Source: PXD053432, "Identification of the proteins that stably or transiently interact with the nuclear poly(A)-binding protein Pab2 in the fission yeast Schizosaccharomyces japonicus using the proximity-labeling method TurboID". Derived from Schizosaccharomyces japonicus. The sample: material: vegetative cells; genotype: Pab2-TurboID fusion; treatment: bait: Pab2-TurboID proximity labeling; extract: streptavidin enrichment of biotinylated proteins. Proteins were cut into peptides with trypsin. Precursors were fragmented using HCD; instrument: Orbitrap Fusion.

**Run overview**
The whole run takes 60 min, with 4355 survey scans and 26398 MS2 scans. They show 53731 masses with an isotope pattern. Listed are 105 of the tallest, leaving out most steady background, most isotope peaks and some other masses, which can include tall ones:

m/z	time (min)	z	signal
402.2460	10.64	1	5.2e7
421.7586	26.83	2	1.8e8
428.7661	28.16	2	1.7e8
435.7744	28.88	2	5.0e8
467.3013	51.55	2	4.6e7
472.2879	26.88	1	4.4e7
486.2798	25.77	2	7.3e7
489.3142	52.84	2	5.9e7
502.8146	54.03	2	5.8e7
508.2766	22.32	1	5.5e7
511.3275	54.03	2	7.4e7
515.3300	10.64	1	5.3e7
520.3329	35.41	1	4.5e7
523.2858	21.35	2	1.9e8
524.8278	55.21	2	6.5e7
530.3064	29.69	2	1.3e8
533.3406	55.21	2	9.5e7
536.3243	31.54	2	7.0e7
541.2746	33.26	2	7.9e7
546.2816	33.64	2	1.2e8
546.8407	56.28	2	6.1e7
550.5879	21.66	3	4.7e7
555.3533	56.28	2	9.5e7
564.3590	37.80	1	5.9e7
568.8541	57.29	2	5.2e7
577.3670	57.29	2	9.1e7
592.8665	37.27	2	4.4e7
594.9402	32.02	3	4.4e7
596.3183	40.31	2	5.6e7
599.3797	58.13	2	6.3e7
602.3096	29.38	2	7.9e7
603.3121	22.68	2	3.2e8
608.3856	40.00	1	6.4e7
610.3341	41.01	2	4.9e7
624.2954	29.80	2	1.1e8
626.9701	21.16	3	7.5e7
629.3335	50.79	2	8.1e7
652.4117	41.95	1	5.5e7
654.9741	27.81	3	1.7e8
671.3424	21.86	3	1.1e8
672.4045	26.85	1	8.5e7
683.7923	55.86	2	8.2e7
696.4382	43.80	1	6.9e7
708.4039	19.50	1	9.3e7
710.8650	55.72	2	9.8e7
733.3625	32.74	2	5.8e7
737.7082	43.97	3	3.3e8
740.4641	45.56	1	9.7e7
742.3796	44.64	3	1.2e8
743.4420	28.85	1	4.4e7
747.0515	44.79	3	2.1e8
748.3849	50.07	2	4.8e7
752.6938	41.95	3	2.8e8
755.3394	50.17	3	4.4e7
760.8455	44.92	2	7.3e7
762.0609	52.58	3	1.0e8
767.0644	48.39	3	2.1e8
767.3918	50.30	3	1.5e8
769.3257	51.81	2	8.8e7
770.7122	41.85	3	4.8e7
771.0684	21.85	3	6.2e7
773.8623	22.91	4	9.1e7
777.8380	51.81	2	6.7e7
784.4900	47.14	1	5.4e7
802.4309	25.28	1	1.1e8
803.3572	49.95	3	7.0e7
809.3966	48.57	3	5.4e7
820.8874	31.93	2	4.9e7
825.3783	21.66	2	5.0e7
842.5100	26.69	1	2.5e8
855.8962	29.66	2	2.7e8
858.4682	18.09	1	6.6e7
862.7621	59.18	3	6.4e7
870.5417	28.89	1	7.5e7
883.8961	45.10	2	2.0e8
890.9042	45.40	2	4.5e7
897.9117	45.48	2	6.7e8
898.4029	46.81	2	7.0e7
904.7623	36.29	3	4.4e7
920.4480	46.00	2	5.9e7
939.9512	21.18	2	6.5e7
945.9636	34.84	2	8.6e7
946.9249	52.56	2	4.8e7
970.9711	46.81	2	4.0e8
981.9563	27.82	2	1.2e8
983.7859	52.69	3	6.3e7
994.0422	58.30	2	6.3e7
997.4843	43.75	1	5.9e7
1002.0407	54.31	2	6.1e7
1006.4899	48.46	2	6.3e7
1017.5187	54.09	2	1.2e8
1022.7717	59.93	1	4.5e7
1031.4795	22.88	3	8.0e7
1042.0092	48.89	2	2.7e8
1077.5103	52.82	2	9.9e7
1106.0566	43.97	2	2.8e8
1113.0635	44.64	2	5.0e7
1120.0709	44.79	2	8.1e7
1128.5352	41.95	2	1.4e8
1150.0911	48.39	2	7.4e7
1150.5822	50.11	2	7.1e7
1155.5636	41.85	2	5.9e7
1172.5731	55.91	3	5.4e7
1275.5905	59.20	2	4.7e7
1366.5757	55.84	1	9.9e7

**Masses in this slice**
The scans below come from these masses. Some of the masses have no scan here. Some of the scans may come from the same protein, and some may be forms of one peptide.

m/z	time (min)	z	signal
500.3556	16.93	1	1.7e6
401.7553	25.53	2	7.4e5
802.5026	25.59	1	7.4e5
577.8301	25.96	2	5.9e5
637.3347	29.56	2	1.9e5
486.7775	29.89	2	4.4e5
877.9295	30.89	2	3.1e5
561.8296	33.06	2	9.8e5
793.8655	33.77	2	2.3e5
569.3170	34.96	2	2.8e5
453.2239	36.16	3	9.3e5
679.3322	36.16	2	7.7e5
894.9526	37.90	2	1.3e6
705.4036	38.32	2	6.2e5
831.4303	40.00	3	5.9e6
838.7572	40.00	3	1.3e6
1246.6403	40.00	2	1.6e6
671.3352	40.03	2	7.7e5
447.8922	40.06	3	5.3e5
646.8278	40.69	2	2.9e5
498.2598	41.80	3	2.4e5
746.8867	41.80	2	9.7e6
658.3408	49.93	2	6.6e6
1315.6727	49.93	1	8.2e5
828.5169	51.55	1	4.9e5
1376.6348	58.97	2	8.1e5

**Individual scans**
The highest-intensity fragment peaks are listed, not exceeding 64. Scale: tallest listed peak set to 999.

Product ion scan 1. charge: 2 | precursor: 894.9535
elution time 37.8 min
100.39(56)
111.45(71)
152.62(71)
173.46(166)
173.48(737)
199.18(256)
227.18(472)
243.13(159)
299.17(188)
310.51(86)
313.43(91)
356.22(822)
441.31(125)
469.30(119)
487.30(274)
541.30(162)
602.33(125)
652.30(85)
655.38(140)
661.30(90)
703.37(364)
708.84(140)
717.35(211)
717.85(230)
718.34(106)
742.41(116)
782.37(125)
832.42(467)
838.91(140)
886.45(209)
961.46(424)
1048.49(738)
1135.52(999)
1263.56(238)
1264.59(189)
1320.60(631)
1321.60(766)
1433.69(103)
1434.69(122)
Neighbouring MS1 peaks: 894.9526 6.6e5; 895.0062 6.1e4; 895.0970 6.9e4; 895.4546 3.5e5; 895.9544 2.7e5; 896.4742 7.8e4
Best candidate: ILELGQSSEETDAQLR
Match probability: 99%
From: Uncharacterized protein (dhm1, B6JYY9)
Fragment ions: 199.18 a2, 227.18 b2, 243.13 int LE, 299.17 int LGQ, 356.22 b3, 441.31 a4, 469.30 b4, 487.30 y4, 602.33 y5, 703.37 y6, 708.84 y13-NH3²⁺, 717.35 y13²⁺, 717.85 y13²⁺ M+1, 832.42 y7, 886.45 parent-NH3²⁺, 961.46 y8, 1048.49 y9, 1135.52 y10, 1320.60 y12, 1321.60 y12 M+1, 1433.69 y13, 1434.69 y13 M+1

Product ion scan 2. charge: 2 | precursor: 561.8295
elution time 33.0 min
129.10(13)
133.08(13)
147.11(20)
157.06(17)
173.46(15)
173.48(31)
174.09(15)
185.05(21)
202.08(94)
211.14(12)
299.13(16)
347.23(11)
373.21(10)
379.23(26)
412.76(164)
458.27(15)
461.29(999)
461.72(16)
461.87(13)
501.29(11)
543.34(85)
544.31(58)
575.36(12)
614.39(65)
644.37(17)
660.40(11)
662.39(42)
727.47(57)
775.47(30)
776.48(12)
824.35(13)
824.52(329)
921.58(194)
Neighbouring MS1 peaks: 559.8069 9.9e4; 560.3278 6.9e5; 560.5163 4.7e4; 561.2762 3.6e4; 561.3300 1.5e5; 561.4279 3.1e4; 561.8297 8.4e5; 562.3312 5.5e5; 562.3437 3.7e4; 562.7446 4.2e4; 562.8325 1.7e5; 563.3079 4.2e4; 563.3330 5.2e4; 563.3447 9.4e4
Best candidate: SNPPLAPVSIK
Match probability: 99%
From: RNA-binding protein (puf1, B6JVI1)
Fragment ions: 129.10 y1-H2O, 147.11 y1, 174.09 a2, 185.05 b2-NH3, 202.08 b2, 211.14 int PL, 299.13 b3, 347.23 y3, 379.23 int PPLA, 412.76 y8²⁺, 461.29 y9²⁺, 543.34 y5, 575.36 int PPLAPV, 614.39 y6, 727.47 y7, 824.52 y8, 921.58 y9

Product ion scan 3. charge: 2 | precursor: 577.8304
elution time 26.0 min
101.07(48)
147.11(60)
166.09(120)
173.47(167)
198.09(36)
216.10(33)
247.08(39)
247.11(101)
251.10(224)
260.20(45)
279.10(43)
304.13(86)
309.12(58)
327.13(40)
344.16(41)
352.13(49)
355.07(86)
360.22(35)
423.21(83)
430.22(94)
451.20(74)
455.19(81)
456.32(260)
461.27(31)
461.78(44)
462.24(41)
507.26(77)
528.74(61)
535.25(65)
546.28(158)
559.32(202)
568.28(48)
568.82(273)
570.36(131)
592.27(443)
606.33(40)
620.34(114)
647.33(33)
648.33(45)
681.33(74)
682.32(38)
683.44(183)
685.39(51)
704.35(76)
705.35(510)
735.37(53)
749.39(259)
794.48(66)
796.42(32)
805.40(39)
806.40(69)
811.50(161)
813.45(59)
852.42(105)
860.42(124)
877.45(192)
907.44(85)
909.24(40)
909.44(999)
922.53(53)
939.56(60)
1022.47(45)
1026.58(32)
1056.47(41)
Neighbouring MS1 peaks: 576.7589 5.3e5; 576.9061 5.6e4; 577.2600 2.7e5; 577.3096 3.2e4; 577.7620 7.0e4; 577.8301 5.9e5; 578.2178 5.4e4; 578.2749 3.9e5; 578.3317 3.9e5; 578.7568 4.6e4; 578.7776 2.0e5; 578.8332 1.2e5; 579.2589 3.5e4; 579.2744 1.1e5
Best candidate: QSQQLNPVLK
Match probability: 99%
From: RNA-binding protein (puf1, B6JVI1)
Fragment ions: 101.07 a1, 147.11 y1, 198.09 b2-H2O, 216.10 b2, 260.20 y2, 327.13 b3-NH3, 344.16 b3, 455.19 b4-NH3, 456.32 y4, 568.28 b5-NH3, 568.82 parent-H2O²⁺, 570.36 y5, 681.33 b6-H2O, 683.44 y6, 794.48 y7-NH3, 811.50 y7, 877.45 b8-H2O, 922.53 y8-NH3, 939.56 y8

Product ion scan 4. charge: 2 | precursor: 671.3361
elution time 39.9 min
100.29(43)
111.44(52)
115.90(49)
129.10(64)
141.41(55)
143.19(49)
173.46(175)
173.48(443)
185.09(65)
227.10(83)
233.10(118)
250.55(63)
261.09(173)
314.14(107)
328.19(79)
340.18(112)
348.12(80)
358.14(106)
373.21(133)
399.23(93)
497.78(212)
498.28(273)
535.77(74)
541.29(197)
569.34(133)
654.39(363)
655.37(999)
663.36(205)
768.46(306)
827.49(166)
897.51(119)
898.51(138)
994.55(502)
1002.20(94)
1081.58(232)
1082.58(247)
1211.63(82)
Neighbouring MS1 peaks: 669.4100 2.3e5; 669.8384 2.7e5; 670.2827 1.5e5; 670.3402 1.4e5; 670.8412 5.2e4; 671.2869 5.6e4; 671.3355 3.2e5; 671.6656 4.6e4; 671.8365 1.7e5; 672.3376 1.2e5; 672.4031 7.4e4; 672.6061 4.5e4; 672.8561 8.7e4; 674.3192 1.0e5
Best candidate: MESPELPVFHR
Match probability: 90%
From: RNA-binding protein (puf1, B6JVI1)
Fragment ions: 185.09 int SP, 227.10 int PE, 233.10 a2, 261.09 b2, 314.14 int ESP, 328.19 y5²⁺, 348.12 b3, 497.78 y8²⁺, 541.29 y9²⁺, 655.37 y5, 768.46 y6, 994.55 y8, 1081.58 y9, 1082.58 y9 M+1

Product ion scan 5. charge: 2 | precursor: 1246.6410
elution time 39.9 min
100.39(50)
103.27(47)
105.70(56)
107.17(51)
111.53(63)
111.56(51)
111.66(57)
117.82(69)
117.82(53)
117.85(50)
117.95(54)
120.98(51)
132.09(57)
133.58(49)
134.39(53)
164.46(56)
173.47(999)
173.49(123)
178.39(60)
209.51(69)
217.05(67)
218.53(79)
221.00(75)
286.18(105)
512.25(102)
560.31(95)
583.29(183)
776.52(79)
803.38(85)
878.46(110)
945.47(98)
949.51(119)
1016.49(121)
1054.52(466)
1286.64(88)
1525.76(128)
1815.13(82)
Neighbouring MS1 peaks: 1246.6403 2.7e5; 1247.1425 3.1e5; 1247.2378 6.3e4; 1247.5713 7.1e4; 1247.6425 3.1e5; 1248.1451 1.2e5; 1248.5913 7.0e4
Best candidate: LATVPSGGAAAAPAAGAAAAAAGGEAAAEAK
Match probability: 90%
From: 60S acidic ribosomal protein P2-alpha (rpp203, B6K1E5)
Fragment ions: 286.18 b3, 560.31 y6, 803.38 y9, 878.46 b11-H2O, 945.47 y11, 949.51 b12-H2O, 1016.49 y12, 1054.52 y27²⁺, 1286.64 y16, 1525.76 y19

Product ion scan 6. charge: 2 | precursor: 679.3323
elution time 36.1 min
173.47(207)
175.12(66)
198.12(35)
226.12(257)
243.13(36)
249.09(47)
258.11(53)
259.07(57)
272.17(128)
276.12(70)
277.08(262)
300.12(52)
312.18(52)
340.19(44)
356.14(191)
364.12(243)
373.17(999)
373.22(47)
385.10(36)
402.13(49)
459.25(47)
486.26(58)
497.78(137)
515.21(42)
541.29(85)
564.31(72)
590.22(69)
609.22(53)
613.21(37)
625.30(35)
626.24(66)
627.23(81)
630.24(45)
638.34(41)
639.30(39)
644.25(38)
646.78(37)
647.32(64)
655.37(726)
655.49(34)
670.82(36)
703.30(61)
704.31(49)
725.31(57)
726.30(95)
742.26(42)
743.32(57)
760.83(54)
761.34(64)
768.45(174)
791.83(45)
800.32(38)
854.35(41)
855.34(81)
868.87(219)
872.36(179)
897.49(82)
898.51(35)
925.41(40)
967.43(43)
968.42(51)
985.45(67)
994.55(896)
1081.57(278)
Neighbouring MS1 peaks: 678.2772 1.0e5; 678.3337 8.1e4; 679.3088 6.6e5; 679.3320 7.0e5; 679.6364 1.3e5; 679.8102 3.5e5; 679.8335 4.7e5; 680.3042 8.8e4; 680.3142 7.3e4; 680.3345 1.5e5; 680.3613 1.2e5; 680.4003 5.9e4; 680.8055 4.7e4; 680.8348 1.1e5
Against scan 4, this peptide measures about 15.99 Da heavier. The peaks in common include scan 4's y5, y6, y8, y8²⁺, y9 and y9²⁺. Moved by the same mass: that scan's b2 to 277.08, b3 to 364.12.
Best candidate: M[+15.9949]ESPELPVFHR
Match probability: 99%
From: RNA-binding protein (puf1, B6JVI1)
Fragment ions: 175.12 y1, 249.09 a2, 259.07 b2-H2O, 277.08 b2, 300.12 b3-CH4SO, 312.18 y2, 340.19 int PEL, 364.12 b3, 459.25 y3, 497.78 y8²⁺, 541.29 y9²⁺, 590.22 b5, 638.34 y5-NH3, 639.30 b6-CH4SO, 655.37 y5, 670.82 parent-NH3²⁺, 703.30 b6, 768.45 y6, 897.49 y7, 994.55 y8, 1081.57 y9
Probably mixed in: EIDNGDVEIPQE, charge 2, m/z 679.31; its peaks: 243.13 b2, 276.12 y2, 373.17 y3, 486.26 y4, 644.25 b6, 743.32 b7, 872.36 b8, 985.45 b9

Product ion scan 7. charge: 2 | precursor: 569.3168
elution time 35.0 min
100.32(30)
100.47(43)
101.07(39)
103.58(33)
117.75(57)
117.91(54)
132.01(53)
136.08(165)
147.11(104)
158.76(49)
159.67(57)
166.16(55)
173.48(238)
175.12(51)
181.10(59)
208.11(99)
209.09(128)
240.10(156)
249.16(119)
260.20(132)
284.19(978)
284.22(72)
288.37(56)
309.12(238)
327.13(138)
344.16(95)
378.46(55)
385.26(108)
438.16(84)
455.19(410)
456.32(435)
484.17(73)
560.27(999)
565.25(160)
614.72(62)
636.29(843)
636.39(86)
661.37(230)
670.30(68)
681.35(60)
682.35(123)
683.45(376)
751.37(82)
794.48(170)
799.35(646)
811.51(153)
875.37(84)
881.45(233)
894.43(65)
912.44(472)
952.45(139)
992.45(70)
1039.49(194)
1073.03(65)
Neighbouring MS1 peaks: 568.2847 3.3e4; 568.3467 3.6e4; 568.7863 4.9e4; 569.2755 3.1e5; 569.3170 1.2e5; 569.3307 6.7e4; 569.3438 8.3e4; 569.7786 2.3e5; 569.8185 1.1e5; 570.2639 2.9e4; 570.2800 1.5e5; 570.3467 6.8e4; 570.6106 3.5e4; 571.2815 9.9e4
Against scan 3, the neutral mass is about 17.03 Da lighter. Recurring here: scan 3's y1, y2, y4, y6 and y7. Moved by the same mass: scan 3's b3 to 327.13.
Best candidate: [-17.0265]-QSQQLNPVLK
Match probability: 99%
From: RNA-binding protein (puf1, B6JVI1)
Fragment ions: 101.07 imm Q, 147.11 y1, 260.20 y2, 309.12 b3-H2O, 327.13 b3, 344.16 int SQQ, 438.16 b4-NH3, 455.19 b4, 456.32 y4, 683.45 y6, 794.48 y7-NH3, 811.51 y7

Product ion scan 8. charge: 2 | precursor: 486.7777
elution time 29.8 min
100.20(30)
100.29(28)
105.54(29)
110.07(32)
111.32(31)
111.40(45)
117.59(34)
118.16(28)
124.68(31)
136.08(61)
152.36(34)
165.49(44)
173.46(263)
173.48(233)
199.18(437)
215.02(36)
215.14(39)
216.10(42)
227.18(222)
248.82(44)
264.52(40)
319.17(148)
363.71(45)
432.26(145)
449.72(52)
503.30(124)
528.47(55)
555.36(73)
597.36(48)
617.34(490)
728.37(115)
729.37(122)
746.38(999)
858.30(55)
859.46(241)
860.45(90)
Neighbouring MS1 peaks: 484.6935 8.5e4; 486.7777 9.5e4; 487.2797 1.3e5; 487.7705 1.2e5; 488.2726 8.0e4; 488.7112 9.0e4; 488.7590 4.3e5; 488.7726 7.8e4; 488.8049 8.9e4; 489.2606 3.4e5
Best candidate: LLENALSGR
Match probability: 99%
From: Uncharacterized protein (dhm1, B6JYY9)
Fragment ions: 199.18 a2, 227.18 b2, 319.17 y3, 432.26 y4, 503.30 y5, 617.34 y6, 728.37 y7-H2O, 746.38 y7, 859.46 y8

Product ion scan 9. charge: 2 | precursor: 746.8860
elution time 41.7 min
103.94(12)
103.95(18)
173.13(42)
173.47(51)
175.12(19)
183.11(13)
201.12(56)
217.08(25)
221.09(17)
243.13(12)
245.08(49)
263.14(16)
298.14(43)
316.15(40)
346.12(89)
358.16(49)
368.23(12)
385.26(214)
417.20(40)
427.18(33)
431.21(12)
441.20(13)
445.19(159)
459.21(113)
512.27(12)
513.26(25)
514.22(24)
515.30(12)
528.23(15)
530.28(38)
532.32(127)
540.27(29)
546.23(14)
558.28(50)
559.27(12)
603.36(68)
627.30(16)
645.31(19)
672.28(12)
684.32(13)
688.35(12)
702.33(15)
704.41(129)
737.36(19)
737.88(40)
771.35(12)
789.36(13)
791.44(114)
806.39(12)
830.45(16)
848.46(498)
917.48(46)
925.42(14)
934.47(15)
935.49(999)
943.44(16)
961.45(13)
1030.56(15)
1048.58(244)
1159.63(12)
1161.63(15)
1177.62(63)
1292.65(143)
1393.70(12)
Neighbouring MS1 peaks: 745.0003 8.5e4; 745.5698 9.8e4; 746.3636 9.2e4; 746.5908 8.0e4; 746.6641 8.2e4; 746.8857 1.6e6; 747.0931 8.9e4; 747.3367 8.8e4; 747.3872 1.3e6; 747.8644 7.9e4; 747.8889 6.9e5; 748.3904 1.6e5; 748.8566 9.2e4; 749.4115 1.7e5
Best candidate: VTDELSGSTAFPLR
Match probability: 99%
From: RNA-binding protein (puf1, B6JVI1)
Fragment ions: 173.13 a2, 175.12 y1, 183.11 b2-H2O, 201.12 b2, 217.08 int TD, 243.13 int EL, 245.08 int DE, 298.14 b3-H2O, 316.15 b3, 346.12 int TDE, 358.16 int DEL, 368.23 y3-NH3, 385.26 y3, 417.20 a4, 427.18 b4-H2O, 445.19 b4, 459.21 int TDEL, 515.30 y4-NH3, 530.28 a5, 532.32 y4, 540.27 b5-H2O, 558.28 b5, 603.36 y5, 627.30 b6-H2O, 645.31 b6, 684.32 b7-H2O, 702.33 b7, 704.41 y6, 737.88 parent-H2O²⁺, 771.35 b8-H2O, 789.36 b8, 791.44 y7, 830.45 y8-H2O, 848.46 y8, 917.48 y9-H2O, 935.49 y9, 943.44 b10-H2O, 961.45 b10, 1030.56 y10-H2O, 1048.58 y10, 1177.62 y11, 1292.65 y12, 1393.70 y13

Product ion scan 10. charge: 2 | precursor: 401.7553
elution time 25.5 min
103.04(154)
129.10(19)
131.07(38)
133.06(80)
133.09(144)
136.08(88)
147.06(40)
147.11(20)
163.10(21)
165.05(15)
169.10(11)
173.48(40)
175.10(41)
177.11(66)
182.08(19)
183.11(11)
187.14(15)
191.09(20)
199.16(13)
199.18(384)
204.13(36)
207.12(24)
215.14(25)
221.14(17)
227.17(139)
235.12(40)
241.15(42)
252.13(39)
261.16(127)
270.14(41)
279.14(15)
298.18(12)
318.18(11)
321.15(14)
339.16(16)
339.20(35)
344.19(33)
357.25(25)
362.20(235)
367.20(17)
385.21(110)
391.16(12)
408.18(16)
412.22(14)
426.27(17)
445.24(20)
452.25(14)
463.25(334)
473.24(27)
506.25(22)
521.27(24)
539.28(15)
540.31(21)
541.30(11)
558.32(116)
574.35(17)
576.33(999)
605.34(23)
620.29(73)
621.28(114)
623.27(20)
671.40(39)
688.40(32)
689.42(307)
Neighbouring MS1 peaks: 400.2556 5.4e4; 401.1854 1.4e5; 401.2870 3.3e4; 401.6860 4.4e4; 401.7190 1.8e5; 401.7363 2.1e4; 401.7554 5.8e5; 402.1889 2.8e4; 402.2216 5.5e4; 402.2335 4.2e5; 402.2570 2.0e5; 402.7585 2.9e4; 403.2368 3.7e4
Best candidate: LLLTTGGK
Match probability: 99%
From: 60S acidic ribosomal protein P2-alpha (rpp203, B6K1E5)
Fragment ions: 129.10 y1-H2O, 147.11 y1, 187.14 int LT-CO, 199.18 a2, 204.13 y2, 215.14 int LT, 227.17 b2, 261.16 y3, 344.19 y4-H2O, 362.20 y4, 445.24 y5-H2O, 463.25 y5, 558.32 y6-H2O, 576.33 y6, 689.42 y7

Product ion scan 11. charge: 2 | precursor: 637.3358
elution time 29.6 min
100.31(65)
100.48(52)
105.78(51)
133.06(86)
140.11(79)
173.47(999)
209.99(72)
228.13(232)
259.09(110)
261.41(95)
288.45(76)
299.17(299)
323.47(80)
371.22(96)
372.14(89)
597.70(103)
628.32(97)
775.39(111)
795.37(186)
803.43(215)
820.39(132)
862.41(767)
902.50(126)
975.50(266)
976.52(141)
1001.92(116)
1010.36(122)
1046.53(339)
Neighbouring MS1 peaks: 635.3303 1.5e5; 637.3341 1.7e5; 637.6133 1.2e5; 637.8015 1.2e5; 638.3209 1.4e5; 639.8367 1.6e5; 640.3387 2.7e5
Best candidate: LNAISEEELQK
Match probability: 99%
From: Complexed with Cdc5 protein Cwf26 (cwf26, B6JUZ5)
Fragment ions: 228.13 b2, 259.09 int EE, 299.17 b3, 371.22 y3-NH3, 628.32 b6, 775.39 y6, 862.41 y7, 975.50 y8, 1046.53 y9

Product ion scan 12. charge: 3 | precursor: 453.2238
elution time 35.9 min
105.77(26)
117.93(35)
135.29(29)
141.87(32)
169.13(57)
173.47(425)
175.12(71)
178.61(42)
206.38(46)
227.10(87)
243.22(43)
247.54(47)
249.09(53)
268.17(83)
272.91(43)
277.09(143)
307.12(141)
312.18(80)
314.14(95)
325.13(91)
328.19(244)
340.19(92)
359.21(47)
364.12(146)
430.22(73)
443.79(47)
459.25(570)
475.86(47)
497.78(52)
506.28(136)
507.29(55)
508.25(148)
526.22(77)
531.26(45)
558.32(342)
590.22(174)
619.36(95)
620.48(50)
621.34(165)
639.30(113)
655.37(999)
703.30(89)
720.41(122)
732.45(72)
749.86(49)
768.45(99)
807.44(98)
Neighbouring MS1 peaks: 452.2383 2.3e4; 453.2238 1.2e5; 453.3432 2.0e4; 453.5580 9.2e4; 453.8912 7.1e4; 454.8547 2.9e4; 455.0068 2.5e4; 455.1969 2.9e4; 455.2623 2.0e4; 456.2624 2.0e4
Same neutral mass as scan 6, in a different charge state and at about the same time. The peaks in common include scan 6's b5, b6, y1, y2, y3, y5, y6 and y8²⁺.
Best candidate: M[+15.9949]ESPELPVFHR
Match probability: 99%
From: RNA-binding protein (puf1, B6JVI1)
Fragment ions: 175.12 y1, 227.10 int PE, 249.09 a2, 277.09 b2, 312.18 y2, 314.14 int ESP, 328.19 y5²⁺, 340.19 int PEL, 364.12 b3, 459.25 y3, 497.78 y8²⁺, 526.22 b5-CH4SO, 558.32 y4, 590.22 b5, 639.30 b6-CH4SO, 655.37 y5, 703.30 b6, 768.45 y6

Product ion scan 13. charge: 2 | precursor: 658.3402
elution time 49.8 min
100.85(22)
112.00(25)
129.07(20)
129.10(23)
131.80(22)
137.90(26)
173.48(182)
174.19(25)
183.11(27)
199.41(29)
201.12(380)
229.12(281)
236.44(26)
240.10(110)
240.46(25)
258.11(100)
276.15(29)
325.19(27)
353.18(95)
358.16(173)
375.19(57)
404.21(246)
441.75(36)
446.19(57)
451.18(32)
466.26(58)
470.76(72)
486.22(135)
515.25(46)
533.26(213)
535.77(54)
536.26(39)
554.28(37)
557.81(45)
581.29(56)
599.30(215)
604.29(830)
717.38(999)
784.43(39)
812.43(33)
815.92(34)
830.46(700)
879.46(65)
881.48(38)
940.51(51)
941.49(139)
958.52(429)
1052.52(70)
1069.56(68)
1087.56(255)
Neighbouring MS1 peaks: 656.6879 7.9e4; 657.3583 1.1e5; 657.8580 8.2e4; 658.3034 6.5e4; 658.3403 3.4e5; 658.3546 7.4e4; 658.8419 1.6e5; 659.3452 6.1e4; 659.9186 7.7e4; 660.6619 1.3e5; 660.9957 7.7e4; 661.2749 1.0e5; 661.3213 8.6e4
Best candidate: DLEQLIAEGAEK
Match probability: 99%
From: 60S acidic ribosomal protein P2-alpha (rpp203, B6K1E5)
Fragment ions: 129.07 int GA, 129.10 y1-H2O, 201.12 a2, 229.12 b2, 240.10 int EQ-H2O, 258.11 int EQ, 276.15 y2, 358.16 b3, 404.21 y4, 470.76 y9-H2O²⁺, 486.22 b4, 515.25 y5-H2O, 533.26 y5, 535.77 y10-NH3²⁺, 581.29 b5-H2O, 599.30 b5, 604.29 y6, 717.38 y7, 830.46 y8, 940.51 y9-H2O, 941.49 y9-NH3, 958.52 y9, 1069.56 y10-H2O, 1087.56 y10

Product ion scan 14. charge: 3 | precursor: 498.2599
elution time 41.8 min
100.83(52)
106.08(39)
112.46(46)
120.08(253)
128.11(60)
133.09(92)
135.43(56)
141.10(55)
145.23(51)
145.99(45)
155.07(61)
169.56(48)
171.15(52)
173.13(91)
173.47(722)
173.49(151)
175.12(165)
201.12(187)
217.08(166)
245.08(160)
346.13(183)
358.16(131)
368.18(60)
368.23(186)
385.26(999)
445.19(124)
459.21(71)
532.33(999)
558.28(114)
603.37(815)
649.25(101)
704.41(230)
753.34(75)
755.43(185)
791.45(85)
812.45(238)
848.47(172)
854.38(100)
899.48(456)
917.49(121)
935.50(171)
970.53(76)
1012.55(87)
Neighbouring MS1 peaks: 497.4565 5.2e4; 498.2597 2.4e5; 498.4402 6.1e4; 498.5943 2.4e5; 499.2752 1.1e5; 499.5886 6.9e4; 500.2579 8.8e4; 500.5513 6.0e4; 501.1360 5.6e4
The same neutral mass as scan 9, in a different charge state and at about the same time. Recurring here: that scan's y1, y3, y4, y5, y6, y7, y8 and y9.
Best candidate: VTDELSGSTAFPLR
Match probability: 99%
From: RNA-binding protein (puf1, B6JVI1)
Fragment ions: 120.08 imm F, 173.13 a2, 175.12 y1, 201.12 b2, 217.08 int TD, 245.08 int DE, 346.13 int TDE, 358.16 int DEL, 368.23 y3-NH3, 385.26 y3, 445.19 b4, 459.21 int TDEL, 532.33 y4, 558.28 b5, 603.37 y5, 704.41 y6, 791.45 y7, 848.47 y8, 917.49 y9-H2O, 935.50 y9

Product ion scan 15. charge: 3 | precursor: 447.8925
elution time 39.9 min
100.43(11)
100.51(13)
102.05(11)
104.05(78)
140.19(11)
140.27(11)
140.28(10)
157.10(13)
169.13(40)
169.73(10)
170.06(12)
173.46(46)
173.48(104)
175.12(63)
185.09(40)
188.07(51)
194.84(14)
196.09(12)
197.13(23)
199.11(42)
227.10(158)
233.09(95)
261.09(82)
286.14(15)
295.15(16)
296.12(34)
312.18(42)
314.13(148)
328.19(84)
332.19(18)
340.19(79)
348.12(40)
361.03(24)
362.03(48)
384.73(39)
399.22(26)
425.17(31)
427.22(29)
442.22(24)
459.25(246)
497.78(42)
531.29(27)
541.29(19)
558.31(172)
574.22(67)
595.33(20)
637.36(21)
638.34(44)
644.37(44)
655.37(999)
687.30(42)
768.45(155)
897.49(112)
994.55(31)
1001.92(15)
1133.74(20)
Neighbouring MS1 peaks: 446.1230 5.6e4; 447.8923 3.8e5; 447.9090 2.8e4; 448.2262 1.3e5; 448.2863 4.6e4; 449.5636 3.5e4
The same neutral mass as scan 4, at another charge and at about the same time. Recurring here: that scan's b2, b3, y5, y5²⁺, y6, y8, y8²⁺ and y9²⁺.
Best candidate: MESPELPVFHR
Match probability: 99%
From: RNA-binding protein (puf1, B6JVI1)
Fragment ions: 102.05 imm E, 104.05 imm M, 157.10 int SP-CO, 169.13 int PV-CO, 175.12 y1, 185.09 int SP, 197.13 int PV, 199.11 int PE-CO, 227.10 int PE, 233.09 a2, 261.09 b2, 295.15 y2-NH3, 296.12 int ESP-H2O, 312.18 y2, 314.13 int ESP, 328.19 y5²⁺, 332.19 y8³⁺, 340.19 int PEL, 348.12 b3, 384.73 y6²⁺, 427.22 int SPEL, 442.22 parent-NH3³⁺, 459.25 y3, 497.78 y8²⁺, 541.29 y9²⁺, 558.31 y4, 574.22 b5, 638.34 y5-NH3, 655.37 y5, 687.30 b6, 768.45 y6, 897.49 y7, 994.55 y8

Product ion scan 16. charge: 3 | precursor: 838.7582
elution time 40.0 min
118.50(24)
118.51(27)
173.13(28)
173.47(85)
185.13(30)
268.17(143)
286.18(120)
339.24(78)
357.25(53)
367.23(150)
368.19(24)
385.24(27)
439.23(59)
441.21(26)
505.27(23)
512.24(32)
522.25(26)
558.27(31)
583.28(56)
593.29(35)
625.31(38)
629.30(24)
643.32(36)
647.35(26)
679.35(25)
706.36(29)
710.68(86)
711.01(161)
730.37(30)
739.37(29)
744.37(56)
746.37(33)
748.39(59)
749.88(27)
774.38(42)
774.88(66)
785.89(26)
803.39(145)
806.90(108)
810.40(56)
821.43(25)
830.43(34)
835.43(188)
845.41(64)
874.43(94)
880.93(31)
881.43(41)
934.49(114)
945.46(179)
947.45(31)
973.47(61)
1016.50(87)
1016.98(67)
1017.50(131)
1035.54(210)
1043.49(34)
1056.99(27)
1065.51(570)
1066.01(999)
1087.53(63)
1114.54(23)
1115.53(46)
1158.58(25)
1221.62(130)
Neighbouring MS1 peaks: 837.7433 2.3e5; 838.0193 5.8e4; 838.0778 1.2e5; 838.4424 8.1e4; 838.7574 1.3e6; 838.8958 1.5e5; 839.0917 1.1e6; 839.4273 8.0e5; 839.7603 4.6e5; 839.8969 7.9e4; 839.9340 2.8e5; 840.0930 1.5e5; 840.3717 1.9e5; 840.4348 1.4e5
Best candidate: no reliable match

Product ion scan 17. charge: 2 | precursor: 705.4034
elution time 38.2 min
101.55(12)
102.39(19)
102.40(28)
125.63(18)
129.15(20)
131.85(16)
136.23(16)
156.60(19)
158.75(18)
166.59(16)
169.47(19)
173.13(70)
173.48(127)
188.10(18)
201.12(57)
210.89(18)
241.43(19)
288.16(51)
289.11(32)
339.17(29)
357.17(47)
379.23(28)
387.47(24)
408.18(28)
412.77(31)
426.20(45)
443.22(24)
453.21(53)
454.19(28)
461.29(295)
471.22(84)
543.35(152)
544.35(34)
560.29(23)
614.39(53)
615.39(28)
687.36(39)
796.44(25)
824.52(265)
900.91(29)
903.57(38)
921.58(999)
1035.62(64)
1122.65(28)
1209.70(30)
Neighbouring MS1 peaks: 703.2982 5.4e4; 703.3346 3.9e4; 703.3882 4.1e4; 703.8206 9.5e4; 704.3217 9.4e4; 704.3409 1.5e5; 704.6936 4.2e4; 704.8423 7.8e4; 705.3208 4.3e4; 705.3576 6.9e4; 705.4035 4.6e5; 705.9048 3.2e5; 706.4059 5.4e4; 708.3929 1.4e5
Against scan 2, this peptide measures about 287.15 Da heavier. Shared peaks include that scan's y5, y6, y8, y8²⁺, y9 and y9²⁺.
Best candidate: SLSSNPPLAPVSIK
Match probability: 99%
From: RNA-binding protein (puf1, B6JVI1)
Fragment ions: 173.13 a2, 201.12 b2, 288.16 b3, 289.11 int SSN, 357.17 b4-H2O, 412.77 y8²⁺, 461.29 y9²⁺, 471.22 b5-H2O, 543.35 y5, 614.39 y6, 824.52 y8, 903.57 y9-H2O, 921.58 y9, 1035.62 y10, 1122.65 y11, 1209.70 y12

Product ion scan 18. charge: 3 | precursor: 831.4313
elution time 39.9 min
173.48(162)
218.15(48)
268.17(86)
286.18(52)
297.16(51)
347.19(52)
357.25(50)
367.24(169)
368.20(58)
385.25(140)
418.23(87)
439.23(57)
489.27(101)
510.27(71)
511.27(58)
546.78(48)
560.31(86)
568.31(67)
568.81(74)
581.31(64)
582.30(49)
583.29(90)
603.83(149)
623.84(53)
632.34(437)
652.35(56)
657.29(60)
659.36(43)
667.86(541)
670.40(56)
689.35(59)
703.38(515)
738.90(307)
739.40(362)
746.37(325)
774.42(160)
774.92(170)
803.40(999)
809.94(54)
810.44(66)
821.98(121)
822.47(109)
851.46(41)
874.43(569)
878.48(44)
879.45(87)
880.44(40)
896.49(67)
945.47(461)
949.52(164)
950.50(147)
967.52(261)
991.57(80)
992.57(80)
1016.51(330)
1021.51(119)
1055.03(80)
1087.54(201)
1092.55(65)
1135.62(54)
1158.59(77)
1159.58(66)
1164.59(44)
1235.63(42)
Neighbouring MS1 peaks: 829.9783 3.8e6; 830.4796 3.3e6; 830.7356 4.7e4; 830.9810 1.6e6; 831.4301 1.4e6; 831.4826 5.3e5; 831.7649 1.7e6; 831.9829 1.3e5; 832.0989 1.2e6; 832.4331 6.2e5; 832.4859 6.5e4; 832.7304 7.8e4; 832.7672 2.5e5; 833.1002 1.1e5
The same neutral mass as scan 5, in a different charge state and at about the same time. The peaks in common include that scan's b3, y6, y9, y11 and y12.
Best candidate: LATVPSGGAAAAPAAGAAAAAAGGEAAAEAK
Match probability: 99%
From: 60S acidic ribosomal protein P2-alpha (rpp203, B6K1E5)
Fragment ions: 218.15 y2, 268.17 b3-H2O, 286.18 b3, 297.16 int PAAG, 347.19 y3, 357.25 a4, 367.24 b4-H2O, 368.20 int PAAGA, 385.25 b4, 418.23 y4, 439.23 int PAAGAA, 489.27 y5, 560.31 y6, 689.35 y7, 746.37 y8, 803.40 y9, 874.43 y10, 878.48 b11-H2O, 896.49 b11, 945.47 y11, 949.52 b12-H2O, 967.52 b12, 1016.51 y12, 1087.54 y13, 1135.62 b14

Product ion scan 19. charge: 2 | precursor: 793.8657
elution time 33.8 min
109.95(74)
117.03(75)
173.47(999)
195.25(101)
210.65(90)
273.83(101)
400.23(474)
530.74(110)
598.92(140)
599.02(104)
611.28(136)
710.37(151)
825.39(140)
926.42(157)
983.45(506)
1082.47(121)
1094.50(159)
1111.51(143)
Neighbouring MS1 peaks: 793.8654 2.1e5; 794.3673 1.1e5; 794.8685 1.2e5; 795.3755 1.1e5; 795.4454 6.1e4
Best candidate: FAEQQGTDFYPAGR
Match probability: 90%
From: Homoaconitase, mitochondrial (lys2, B6JYB3)
Fragment ions: 400.23 y4, 611.28 y11-H2O²⁺, 710.37 y6, 825.39 y7, 926.42 y8, 983.45 y9, 1094.50 y10-NH3, 1111.51 y10

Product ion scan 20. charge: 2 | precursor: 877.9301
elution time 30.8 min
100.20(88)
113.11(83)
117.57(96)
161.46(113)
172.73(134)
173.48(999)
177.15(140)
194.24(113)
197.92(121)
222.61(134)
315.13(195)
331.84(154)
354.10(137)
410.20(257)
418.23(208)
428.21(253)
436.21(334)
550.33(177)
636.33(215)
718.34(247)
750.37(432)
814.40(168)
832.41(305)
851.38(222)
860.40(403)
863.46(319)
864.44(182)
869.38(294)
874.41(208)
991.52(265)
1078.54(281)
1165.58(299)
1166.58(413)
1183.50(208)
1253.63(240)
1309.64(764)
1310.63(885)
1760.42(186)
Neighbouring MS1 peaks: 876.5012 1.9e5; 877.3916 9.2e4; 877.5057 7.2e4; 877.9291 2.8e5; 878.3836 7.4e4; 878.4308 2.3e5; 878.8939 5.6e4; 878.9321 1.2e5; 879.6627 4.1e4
Best candidate: SGTSLGSSSQLNSLSSSR
Match probability: 90%
From: RNA-binding protein (puf1, B6JVI1)
Fragment ions: 315.13 b4-H2O, 428.21 b5-H2O, 436.21 y4, 636.33 y6, 750.37 y7, 863.46 y8, 991.52 y9, 1078.54 y10, 1165.58 y11, 1166.58 y11 M+1, 1309.64 y13, 1310.63 y13 M+1

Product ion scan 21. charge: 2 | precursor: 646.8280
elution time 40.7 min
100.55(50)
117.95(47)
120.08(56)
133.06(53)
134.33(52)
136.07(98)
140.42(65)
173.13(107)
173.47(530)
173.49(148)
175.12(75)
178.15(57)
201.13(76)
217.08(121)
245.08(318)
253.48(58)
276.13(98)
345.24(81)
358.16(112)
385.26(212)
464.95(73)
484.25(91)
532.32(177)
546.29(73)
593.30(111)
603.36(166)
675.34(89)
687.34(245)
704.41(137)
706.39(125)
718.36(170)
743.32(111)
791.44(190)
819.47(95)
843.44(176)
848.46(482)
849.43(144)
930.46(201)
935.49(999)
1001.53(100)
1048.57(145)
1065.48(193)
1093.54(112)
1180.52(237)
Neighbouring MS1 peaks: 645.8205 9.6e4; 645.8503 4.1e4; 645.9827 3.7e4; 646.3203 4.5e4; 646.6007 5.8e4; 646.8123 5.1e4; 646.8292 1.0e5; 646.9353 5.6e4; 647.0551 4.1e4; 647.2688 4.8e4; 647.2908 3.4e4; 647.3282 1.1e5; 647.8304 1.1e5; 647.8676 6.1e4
Relative to scan 9, this peptide measures about 200.12 Da lighter. Recurring here: scan 9's y3, y4, y5, y6, y7, y8, y9 and y10. Shifted by that mass: scan 9's b4 to 245.08 (b2 here), b5 to 358.16 (b3 here).
Best candidate: DELSGSTAFPLR
Match probability: 99%
From: RNA-binding protein (puf1, B6JVI1)
Fragment ions: 120.08 imm F, 175.12 y1, 217.08 a2, 245.08 b2, 358.16 b3, 385.26 y3, 532.32 y4, 603.36 y5, 704.41 y6, 743.32 b8-H2O, 791.44 y7, 848.46 y8, 935.49 y9, 1048.57 y10

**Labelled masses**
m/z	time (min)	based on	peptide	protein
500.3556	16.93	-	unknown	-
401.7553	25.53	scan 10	LLLTTGGK	rpp203
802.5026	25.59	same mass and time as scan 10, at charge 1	LLLTTGGK	rpp203
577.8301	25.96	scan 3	QSQQLNPVLK	puf1
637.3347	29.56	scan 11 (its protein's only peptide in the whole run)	LNAISEEELQK	cwf26 (rests on one peptide)
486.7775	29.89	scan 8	LLENALSGR	dhm1
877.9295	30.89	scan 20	SGTSLGSSSQLNSLSSSR	puf1
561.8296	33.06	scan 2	SNPPLAPVSIK	puf1
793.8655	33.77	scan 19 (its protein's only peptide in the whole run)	FAEQQGTDFYPAGR	lys2 (rests on one peptide)
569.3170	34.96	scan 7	[-17.0265]-QSQQLNPVLK	puf1
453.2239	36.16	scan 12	M[+15.9949]ESPELPVFHR	puf1
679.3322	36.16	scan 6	M[+15.9949]ESPELPVFHR	puf1
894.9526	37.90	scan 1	ILELGQSSEETDAQLR	dhm1
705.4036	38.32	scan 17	SLSSNPPLAPVSIK	puf1
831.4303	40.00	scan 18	LATVPSGGAAAAPAAGAAAAAAGGEAAAEAK	rpp203
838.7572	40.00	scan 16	unknown	-
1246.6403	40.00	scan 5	LATVPSGGAAAAPAAGAAAAAAGGEAAAEAK	rpp203
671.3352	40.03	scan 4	MESPELPVFHR	puf1
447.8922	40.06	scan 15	MESPELPVFHR	puf1
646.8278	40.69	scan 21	DELSGSTAFPLR	puf1
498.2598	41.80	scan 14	VTDELSGSTAFPLR	puf1
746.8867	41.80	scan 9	VTDELSGSTAFPLR	puf1
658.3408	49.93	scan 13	DLEQLIAEGAEK	rpp203
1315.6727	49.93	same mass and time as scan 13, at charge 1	DLEQLIAEGAEK	rpp203
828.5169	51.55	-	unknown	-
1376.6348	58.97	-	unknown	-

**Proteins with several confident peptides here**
- Scans 1 and 8: 2 peptides of Uncharacterized protein (dhm1, B6JYY9). These scans cover residues 171-186 and 188-196 of its 206 residues.
- Scans 2, 3, 4, 6, 7, 9, 12, 14, 15, 17, 20 and 21: 7 peptides of RNA-binding protein (puf1, B6JVI1). These scans cover residues 139-148, 211-238, 271-281 and 404-421 of its 1092 residues.
- Scans 5, 10, 13 and 18: 3 peptides of 60S acidic ribosomal protein P2-alpha (rpp203, B6K1E5). These scans cover residues 8-15 and 50-92 of its 111 residues.